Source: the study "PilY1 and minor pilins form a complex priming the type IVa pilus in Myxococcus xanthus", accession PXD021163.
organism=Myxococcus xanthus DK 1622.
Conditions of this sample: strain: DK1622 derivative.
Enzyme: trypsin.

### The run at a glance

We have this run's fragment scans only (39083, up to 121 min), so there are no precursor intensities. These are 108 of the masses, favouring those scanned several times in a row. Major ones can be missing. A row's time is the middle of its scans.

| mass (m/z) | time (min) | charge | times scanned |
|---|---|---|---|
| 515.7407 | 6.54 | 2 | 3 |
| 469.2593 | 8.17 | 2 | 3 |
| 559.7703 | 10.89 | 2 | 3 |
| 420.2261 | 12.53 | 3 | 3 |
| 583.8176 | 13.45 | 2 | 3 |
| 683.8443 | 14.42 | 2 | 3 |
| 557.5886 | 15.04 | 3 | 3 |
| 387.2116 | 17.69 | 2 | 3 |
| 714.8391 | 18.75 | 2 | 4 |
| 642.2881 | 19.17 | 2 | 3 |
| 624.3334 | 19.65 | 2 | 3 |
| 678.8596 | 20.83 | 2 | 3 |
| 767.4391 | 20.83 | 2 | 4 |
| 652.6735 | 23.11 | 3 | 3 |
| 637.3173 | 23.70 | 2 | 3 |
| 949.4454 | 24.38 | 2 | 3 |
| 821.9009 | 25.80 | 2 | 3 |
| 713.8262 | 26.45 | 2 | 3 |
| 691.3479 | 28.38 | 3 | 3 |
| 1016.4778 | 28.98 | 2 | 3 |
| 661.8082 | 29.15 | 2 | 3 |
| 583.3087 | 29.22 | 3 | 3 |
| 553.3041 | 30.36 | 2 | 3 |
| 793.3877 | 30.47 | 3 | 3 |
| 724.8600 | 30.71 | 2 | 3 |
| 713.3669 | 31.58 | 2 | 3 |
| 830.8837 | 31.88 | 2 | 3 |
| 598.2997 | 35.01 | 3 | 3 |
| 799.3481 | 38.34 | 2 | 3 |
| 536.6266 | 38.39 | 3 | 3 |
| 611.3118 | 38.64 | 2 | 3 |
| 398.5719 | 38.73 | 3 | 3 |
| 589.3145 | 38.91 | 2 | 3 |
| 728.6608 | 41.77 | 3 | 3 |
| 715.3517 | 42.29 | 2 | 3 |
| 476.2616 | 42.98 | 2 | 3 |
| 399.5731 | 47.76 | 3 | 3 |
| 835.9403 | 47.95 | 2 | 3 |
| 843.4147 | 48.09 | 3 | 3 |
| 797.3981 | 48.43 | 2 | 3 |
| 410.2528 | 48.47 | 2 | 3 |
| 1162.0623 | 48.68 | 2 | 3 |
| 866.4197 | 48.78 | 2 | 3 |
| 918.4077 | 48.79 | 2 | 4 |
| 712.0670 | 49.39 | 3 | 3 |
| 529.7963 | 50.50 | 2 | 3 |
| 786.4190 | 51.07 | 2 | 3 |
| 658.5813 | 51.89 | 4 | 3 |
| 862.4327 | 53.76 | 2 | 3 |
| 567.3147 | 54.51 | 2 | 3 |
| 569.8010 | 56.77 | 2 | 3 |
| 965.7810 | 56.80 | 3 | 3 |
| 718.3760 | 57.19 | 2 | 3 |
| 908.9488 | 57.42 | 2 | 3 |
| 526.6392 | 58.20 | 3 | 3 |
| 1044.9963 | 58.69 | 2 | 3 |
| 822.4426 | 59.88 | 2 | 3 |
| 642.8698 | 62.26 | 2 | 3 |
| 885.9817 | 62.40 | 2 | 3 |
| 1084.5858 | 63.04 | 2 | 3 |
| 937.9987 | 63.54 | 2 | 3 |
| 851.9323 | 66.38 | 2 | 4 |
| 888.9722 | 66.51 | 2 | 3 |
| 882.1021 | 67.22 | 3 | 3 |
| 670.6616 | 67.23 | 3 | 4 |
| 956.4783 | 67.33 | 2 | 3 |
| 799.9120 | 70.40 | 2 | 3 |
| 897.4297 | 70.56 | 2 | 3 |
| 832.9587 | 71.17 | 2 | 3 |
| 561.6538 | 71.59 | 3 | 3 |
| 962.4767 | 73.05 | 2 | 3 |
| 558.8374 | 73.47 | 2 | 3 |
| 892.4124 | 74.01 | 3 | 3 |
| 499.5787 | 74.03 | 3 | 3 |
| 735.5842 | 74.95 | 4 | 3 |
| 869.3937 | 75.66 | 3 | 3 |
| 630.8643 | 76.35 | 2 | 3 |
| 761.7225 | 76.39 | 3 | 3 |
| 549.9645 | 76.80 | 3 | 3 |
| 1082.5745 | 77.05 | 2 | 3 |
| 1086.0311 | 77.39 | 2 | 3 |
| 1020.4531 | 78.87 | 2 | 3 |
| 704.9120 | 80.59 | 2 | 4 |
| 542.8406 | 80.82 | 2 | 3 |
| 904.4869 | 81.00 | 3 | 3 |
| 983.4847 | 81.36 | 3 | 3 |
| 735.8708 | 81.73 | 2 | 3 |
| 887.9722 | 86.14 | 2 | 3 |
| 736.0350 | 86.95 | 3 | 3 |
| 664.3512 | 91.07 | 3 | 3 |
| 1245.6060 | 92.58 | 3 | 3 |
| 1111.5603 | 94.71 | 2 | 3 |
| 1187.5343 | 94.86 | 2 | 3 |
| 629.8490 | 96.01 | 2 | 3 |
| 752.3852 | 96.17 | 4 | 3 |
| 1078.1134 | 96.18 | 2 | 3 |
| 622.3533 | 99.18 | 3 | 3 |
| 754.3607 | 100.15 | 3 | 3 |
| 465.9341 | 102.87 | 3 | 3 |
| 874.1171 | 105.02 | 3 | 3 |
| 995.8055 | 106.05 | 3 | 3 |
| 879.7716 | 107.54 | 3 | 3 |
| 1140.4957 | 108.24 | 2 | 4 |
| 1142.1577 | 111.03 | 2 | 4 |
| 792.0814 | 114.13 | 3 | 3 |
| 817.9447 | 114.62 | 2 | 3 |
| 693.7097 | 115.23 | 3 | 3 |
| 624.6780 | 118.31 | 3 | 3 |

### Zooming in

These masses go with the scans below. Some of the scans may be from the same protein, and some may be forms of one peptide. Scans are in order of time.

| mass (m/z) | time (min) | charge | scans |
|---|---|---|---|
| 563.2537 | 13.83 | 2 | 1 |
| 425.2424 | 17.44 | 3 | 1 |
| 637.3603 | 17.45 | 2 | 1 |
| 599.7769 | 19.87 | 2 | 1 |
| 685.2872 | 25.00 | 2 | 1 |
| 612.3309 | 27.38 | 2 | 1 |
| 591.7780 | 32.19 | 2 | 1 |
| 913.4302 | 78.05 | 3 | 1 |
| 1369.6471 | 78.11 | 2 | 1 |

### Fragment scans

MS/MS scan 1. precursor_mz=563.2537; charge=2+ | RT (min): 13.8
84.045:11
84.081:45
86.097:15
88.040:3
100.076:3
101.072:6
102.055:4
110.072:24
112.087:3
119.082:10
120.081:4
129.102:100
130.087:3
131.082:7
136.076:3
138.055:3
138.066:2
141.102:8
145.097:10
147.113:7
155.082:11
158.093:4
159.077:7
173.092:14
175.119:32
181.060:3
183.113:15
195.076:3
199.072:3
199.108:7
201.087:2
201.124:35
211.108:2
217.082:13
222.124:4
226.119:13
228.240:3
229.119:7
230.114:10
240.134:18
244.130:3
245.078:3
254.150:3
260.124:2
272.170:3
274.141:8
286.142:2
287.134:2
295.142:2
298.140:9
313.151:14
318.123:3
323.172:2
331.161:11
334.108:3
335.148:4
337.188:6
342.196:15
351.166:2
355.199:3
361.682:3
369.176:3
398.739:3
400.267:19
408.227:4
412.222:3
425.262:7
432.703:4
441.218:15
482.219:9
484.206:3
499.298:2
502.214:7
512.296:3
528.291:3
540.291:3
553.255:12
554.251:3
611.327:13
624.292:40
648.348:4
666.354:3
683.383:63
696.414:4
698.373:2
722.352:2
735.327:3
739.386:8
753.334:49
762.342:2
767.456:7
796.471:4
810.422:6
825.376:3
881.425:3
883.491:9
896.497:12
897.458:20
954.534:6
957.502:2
Potential peptides:
* DEKEAAFC[Carbamidomethyl]R, 0.99
Source protein: Acyl-CoA dehydrogenase (MXAN_7311, Q1CVZ9)
Peak labels: y1 (175.119), y2 (335.148), y3 (482.219), y4 (553.255), y5 (624.292), y6 (753.334), y7 (881.425), y7++ (441.218), b2 (245.078), b4 (502.214), y1-NH3 (158.093), y2-NH3 (318.123), y6-H2O (735.327), y7-NH3++ (432.703), b4-H2O (484.206), a1 (88.040), a2 (217.082), p-H2O++ (554.251), imm E-H2O (84.045), imm K-NH3 (84.081), imm E (102.055), imm R-NH3 (112.087), imm F (120.081)
Probably mixed in: EVSAQADLHR, charge 2, m/z 563.29; its peaks: b2 (229.119), y3 (425.262), y4 (540.291), y5 (611.327), y6 (739.386), y7 (810.422), y8 (897.458)

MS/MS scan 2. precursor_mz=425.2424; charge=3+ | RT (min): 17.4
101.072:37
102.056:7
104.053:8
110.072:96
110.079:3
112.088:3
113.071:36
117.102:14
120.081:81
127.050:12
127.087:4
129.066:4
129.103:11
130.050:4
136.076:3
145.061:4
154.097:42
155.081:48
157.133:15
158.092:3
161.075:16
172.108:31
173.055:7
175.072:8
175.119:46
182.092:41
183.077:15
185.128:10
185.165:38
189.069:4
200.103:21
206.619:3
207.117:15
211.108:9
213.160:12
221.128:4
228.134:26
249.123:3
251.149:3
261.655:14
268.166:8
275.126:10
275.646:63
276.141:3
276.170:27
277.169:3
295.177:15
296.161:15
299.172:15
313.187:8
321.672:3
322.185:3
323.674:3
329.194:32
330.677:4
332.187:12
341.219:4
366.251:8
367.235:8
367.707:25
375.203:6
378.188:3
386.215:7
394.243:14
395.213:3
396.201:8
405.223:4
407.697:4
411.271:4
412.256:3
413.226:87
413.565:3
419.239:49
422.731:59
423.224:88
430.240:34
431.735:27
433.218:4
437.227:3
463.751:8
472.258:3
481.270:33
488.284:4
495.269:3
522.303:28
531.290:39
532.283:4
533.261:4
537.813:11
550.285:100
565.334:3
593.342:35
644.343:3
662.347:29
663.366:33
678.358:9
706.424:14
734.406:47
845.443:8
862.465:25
Potential peptides:
* QALVQAIHHTR, 0.99
Source protein: Acyl-CoA dehydrogenase (MXAN_7311, Q1CVZ9)
Peak labels: y1 (175.119), y2 (276.170), y3 (413.226), y3++ (207.117), y4 (550.285), y4++ (275.646), y5 (663.366), y5++ (332.187), y6 (734.406), y6++ (367.707), y7 (862.465), y7++ (431.735), y8++ (481.270), y9++ (537.813), b2 (200.103), b3 (313.187), b4 (412.256), y1-NH3 (158.092), y3-H2O (395.213), y3-NH3 (396.201), y4-NH3 (533.261), y5-NH3++ (323.674), y7-NH3 (845.443), y7-NH3++ (423.224), b2-H2O (182.092), b2-NH3 (183.077), b3-H2O (295.177), b3-NH3 (296.161), b4-H2O (394.243), b5-H2O (522.303), b6-H2O (593.342), b7-H2O (706.424), a1 (101.072), a2 (172.108), p-H2O+++ (419.239), internal AL-CO (157.133), internal AL (185.128), internal LV-CO (185.165), internal LV (213.160), internal VQ (228.134), internal IH (251.149), internal HH (275.126), internal VQA (299.172), internal AIH (322.185), internal LVQ (341.219), imm H (110.072), imm R-NH3 (112.088)
Probably mixed in: GDFTTPGR, charge 2, m/z 425.71; its peaks: b2 (173.055), y3 (329.194), y4 (430.240), y5 (531.290), y6 (678.358)

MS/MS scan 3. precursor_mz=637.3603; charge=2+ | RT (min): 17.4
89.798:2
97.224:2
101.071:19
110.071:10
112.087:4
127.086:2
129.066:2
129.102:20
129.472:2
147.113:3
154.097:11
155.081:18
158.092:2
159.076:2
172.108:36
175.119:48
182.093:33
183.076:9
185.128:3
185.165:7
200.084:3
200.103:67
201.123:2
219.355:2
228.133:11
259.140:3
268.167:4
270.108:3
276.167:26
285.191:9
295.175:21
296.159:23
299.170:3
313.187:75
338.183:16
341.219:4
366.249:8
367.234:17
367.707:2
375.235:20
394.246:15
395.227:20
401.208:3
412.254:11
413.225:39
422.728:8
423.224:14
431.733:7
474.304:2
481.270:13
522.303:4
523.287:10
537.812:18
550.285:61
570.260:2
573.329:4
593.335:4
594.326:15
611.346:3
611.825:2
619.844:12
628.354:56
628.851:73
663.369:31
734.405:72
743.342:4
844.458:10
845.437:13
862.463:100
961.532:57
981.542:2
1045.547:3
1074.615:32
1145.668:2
Same neutral mass as scan 2, at another charge and at about the same time. Recurring here: scan 2's y4, y5, y6, y6++, y7, y7++, y8++ and y9++.
Potential peptides:
* QALVQAIHHTR, 0.99
Source protein: Acyl-CoA dehydrogenase (MXAN_7311, Q1CVZ9)
Peak labels: y1 (175.119), y2 (276.167), y3 (413.225), y4 (550.285), y5 (663.369), y6 (734.405), y6++ (367.707), y7 (862.463), y7++ (431.733), y8 (961.532), y8++ (481.270), y9 (1074.615), y9++ (537.812), y10++ (573.329), b2 (200.103), b3 (313.187), b4 (412.254), b6 (611.346), y1-NH3 (158.092), y2-NH3 (259.140), y7-NH3 (845.437), y7-H2O++ (422.728), y7-NH3++ (423.224), b2-H2O (182.093), b2-NH3 (183.076), b3-H2O (295.175), b3-NH3 (296.159), b4-H2O (394.246), b4-NH3 (395.227), b5-H2O (522.303), b5-NH3 (523.287), b6-H2O (593.335), b6-NH3 (594.326), a1 (101.071), a2 (172.108), a3 (285.191), p-H2O++ (628.354), p-NH3++ (628.851), internal AL (185.128), internal VQ (228.133), internal VQA (299.170), internal LVQ (341.219), imm H (110.071), imm R-NH3 (112.087)

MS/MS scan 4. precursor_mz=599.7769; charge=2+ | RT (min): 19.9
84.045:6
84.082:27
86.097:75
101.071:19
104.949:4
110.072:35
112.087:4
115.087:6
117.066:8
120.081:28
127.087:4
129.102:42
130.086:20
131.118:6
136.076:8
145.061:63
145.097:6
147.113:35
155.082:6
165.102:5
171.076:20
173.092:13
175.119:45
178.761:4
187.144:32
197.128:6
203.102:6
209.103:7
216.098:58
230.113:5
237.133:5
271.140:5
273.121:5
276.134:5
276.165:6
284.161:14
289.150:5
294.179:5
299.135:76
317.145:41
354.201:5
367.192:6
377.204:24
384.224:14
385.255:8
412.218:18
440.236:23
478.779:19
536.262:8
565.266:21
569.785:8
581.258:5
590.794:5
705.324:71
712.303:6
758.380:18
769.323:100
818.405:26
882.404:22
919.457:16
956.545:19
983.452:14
Potential peptides:
* SGATIGM[Oxidation]GMTEK, 0.70
* SGATIGMGM[Oxidation]TEK, 0.30
Source protein: Acyl-CoA dehydrogenase (MXAN_7311, Q1CVZ9)
Peak labels (first sequence): y1 (147.113), y3 (377.204), y5 (565.266), y6 (712.303), y7 (769.323), y8 (882.404), y9 (983.452), b2 (145.061), b3 (216.098), b4 (317.145), y1-H2O (129.102), y1-NH3 (130.086), y7-CH4SO (705.324), y8-CH4SO (818.405), y9-CH4SO (919.457), b4-H2O (299.135), b5-H2O (412.218), a2 (117.066), a4 (289.150), internal AT-CO (145.097), internal AT-H2O (155.082), internal AT (173.092), internal GAT (230.113), imm E-H2O (84.045), imm K-NH3 (84.082), imm L/I (86.097)

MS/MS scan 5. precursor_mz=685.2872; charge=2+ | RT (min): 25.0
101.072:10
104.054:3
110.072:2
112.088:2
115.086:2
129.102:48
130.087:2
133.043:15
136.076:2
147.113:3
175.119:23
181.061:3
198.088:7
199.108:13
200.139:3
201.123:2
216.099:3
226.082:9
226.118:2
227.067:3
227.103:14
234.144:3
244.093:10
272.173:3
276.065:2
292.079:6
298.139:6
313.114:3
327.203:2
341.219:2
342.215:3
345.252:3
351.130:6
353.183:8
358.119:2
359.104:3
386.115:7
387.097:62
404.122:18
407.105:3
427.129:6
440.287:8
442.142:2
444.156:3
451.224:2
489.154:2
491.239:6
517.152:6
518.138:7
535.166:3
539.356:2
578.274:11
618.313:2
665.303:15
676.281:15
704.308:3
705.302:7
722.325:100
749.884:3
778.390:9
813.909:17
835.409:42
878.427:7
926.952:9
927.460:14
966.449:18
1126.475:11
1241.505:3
Potential peptides:
* QDC[Carbamidomethyl]MIGSSGQMR, 0.99
Source protein: Acyl-CoA dehydrogenase (MXAN_7311, Q1CVZ9)
Peak labels: y1 (175.119), y4 (491.239), y5 (578.274), y6 (665.303), y7 (722.325), y8 (835.409), y9 (966.449), y10 (1126.475), y11 (1241.505), b2 (244.093), b3 (404.122), b4 (535.166), y7-H2O (704.308), y7-NH3 (705.302), b2-H2O (226.082), b2-NH3 (227.067), b3-H2O (386.115), b3-NH3 (387.097), b4-H2O (517.152), b4-NH3 (518.138), a1 (101.072), a2 (216.099), p-H2O++ (676.281), internal DC[Carbamidomethyl] (276.065), internal C[Carbamidomethyl]M (292.079), internal DC[Carbamidomethyl]M (407.105), imm M (104.054), imm R-NH3 (112.088), imm C(cam) (133.043)

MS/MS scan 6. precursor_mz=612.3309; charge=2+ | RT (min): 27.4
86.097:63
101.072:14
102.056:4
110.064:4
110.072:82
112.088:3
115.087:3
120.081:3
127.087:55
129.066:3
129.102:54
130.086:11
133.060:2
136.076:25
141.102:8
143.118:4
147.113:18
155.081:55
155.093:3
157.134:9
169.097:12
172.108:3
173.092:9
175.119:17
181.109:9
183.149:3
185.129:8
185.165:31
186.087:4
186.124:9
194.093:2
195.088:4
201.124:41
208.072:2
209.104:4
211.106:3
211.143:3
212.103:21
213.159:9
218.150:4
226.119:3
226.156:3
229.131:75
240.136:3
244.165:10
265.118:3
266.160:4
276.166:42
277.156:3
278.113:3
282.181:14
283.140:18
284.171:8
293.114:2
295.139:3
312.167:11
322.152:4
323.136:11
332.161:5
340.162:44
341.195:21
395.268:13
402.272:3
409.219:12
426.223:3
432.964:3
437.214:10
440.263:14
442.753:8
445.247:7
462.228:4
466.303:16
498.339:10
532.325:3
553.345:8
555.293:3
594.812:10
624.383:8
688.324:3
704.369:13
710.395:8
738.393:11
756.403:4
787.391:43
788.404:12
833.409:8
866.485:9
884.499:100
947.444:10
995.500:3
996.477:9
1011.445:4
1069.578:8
Potential peptides:
* GPGQPYALVGHK, 0.99
Source protein: Acyl-CoA dehydrogenase (MXAN_7311, Q1CVZ9)
Peak labels: y1 (147.113), y2 (284.171), y3 (341.195), y4 (440.263), y5 (553.345), y6 (624.383), y8 (884.499), y8++ (442.753), y10 (1069.578), b2 (155.081), b3 (212.103), b4 (340.162), b5 (437.214), y1-H2O (129.102), y1-NH3 (130.086), y2-H2O (266.160), b3-H2O (194.093), b4-H2O (322.152), b4-NH3 (323.136), a2 (127.087), a4 (312.167), a5 (409.219), internal AL-CO (157.134), internal AL (185.129), internal LV-CO (185.165), internal GQ (186.087), internal GH (195.088), internal LV (213.159), internal QP (226.119), internal PGQ (283.140), internal PYA (332.161), internal PYAL (445.247), imm L/I (86.097), imm Q (101.072), imm H (110.072), imm Y (136.076)

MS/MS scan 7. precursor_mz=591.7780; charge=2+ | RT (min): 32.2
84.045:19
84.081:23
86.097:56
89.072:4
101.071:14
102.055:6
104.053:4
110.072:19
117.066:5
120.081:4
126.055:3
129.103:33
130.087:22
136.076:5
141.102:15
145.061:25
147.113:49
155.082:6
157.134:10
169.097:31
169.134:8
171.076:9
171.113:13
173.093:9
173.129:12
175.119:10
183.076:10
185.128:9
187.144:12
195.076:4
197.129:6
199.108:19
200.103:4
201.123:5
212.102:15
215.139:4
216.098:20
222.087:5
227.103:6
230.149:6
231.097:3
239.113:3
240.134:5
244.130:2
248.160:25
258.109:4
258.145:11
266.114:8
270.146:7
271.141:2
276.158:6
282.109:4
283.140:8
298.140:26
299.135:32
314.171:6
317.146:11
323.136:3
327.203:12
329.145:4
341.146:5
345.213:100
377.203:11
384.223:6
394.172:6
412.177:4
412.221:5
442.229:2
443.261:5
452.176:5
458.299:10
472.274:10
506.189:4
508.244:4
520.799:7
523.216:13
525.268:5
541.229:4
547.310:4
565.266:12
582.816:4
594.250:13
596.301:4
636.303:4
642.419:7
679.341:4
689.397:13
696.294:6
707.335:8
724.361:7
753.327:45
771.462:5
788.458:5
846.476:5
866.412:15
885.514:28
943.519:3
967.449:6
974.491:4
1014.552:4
Potential peptides:
* SGATIGMGMTEK, 0.99
Source protein: Acyl-CoA dehydrogenase (MXAN_7311, Q1CVZ9)
Peak labels: y1 (147.113), y2 (276.158), y3 (377.203), y4 (508.244), y5 (565.266), y7 (753.327), y8 (866.412), b2 (145.061), b3 (216.098), b4 (317.146), y1-H2O (129.103), y1-NH3 (130.087), y2-H2O (258.145), b4-H2O (299.135), b5-H2O (412.221), a2 (117.066), imm E-H2O (84.045), imm K-NH3 (84.081), imm L/I (86.097), imm E (102.055), imm M (104.053)

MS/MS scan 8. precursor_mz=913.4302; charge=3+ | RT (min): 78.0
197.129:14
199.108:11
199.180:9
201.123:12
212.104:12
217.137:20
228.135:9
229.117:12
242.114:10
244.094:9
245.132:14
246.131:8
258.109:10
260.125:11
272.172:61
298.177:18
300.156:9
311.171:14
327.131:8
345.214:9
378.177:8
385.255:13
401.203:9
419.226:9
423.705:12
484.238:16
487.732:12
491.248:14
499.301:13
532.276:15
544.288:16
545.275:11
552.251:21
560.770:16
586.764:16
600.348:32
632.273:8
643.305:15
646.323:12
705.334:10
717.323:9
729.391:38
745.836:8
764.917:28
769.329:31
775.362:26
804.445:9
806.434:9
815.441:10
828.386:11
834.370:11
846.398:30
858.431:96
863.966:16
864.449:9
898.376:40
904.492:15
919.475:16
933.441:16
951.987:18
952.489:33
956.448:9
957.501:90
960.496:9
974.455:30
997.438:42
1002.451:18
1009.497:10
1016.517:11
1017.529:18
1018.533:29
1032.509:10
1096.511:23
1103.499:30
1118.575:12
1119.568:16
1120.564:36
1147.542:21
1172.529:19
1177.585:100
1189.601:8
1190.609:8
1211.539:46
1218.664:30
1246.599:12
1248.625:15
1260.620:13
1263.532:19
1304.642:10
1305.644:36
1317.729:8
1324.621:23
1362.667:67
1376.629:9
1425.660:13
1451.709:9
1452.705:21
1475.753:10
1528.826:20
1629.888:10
Potential peptides:
* TPSFVNEAQEC[Carbamidomethyl]LGGAGYVEETNLPR, 0.95
Source protein: Acyl-CoA dehydrogenase (MXAN_7311, Q1CVZ9)
Peak labels: y2 (272.172), y3 (385.255), y4 (499.301), y5 (600.348), y6 (729.391), y7 (858.431), y8 (957.501), y9 (1120.564), y10 (1177.585), y11 (1248.625), y12 (1305.644), y13 (1362.667), y14 (1475.753), b2 (199.108), b5 (532.276), b6 (646.323), b7 (775.362), b8 (846.398), b9 (974.455), b10 (1103.499), b11 (1263.532), b12 (1376.629), b8-H2O (828.386), b9-H2O (956.448), internal VE-CO (201.123), internal NL (228.135), internal VE (229.117), internal NE (244.094), internal QE (258.109), internal PSFVN (545.275)
Probably mixed in: GLETTLDVVEGM[Oxidation]QFDR, charge 2, m/z 913.43; its peaks: b3 (300.156), b4 (401.203), y6 (769.329), y7 (898.376), y8 (997.438), y9 (1096.511), y10 (1211.539), y11 (1324.621), y12 (1425.660)

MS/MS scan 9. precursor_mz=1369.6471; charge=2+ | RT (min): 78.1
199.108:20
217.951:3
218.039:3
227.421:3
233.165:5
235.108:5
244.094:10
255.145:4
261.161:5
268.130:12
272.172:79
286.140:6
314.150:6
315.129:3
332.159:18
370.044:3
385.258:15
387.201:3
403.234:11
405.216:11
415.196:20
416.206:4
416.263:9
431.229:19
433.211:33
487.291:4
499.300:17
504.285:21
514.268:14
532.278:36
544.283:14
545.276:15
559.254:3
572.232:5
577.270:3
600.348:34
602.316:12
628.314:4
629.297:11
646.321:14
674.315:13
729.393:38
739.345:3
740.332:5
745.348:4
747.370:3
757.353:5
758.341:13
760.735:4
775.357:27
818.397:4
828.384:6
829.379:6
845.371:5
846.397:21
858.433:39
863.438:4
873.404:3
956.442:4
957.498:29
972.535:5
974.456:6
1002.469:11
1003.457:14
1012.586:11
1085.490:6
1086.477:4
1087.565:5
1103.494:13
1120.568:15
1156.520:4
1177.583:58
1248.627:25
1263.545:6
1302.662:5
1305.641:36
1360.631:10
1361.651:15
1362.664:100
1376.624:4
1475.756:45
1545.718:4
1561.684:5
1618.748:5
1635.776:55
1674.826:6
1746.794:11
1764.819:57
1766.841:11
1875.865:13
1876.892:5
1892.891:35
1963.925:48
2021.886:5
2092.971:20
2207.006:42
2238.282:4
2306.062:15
Same neutral mass as scan 8, at another charge and at about the same time. The peaks in common include scan 8's y7, y8, y9, y10, y11, y12, y13 and y14.
Potential peptides:
* TPSFVNEAQEC[Carbamidomethyl]LGGAGYVEETNLPR, 0.99
Source protein: Acyl-CoA dehydrogenase (MXAN_7311, Q1CVZ9)
Peak labels: y2 (272.172), y3 (385.258), y4 (499.300), y5 (600.348), y6 (729.393), y7 (858.433), y8 (957.498), y9 (1120.568), y10 (1177.583), y11 (1248.627), y12 (1305.641), y13 (1362.664), y14 (1475.756), y15 (1635.776), y15++ (818.397), y16 (1764.819), y17 (1892.891), y18 (1963.925), y19 (2092.971), y20 (2207.006), y21 (2306.062), b2 (199.108), b3 (286.140), b4 (433.211), b5 (532.278), b6 (646.321), b7 (775.357), b8 (846.397), b9 (974.456), b10 (1103.494), b11 (1263.545), b12 (1376.624), b15 (1561.684), b16 (1618.748), y2-NH3 (255.145), y16-H2O (1746.794), y17-NH3 (1875.865), b3-H2O (268.130), b4-H2O (415.196), b5-H2O (514.268), b6-H2O (628.314), b6-NH3 (629.297), b7-H2O (757.353), b7-NH3 (758.341), b8-H2O (828.384), b8-NH3 (829.379), b9-H2O (956.442), b10-H2O (1085.490), b10-NH3 (1086.477), a4 (405.216), a5 (504.285), a7 (747.370), p-H2O++ (1360.631), internal SF (235.108), internal NE (244.094), internal PSF-H2O (314.150), internal NEA (315.129), internal PSF (332.159), internal PSFV (431.229), internal PSFVN (545.276), internal PSFVNE (674.315)

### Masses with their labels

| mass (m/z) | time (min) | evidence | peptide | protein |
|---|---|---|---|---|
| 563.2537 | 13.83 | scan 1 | DEKEAAFC[Carbamidomethyl]R | Acyl-CoA dehydrogenase (Q1CVZ9) |
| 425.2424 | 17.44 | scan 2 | QALVQAIHHTR | Acyl-CoA dehydrogenase (Q1CVZ9) |
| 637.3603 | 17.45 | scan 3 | QALVQAIHHTR | Acyl-CoA dehydrogenase (Q1CVZ9) |
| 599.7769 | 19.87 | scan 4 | SGATIGM[Oxidation]GMTEK (site uncertain) | Acyl-CoA dehydrogenase (Q1CVZ9) |
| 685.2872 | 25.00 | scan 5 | QDC[Carbamidomethyl]MIGSSGQMR | Acyl-CoA dehydrogenase (Q1CVZ9) |
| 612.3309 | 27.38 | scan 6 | GPGQPYALVGHK | Acyl-CoA dehydrogenase (Q1CVZ9) |
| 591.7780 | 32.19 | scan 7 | SGATIGMGMTEK | Acyl-CoA dehydrogenase (Q1CVZ9) |
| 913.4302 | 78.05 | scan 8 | TPSFVNEAQEC[Carbamidomethyl]LGGAGYVEETNLPR | Acyl-CoA dehydrogenase (Q1CVZ9) |
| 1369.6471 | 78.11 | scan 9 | TPSFVNEAQEC[Carbamidomethyl]LGGAGYVEETNLPR | Acyl-CoA dehydrogenase (Q1CVZ9) |

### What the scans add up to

- Scans 1, 2, 3, 4, 5, 6, 7, 8 and 9: 6 peptides of Acyl-CoA dehydrogenase (MXAN_7311, Q1CVZ9). These scans cover residues 181-192, 213-224, 310-332, 378-386 and 400-424 of its 558 residues.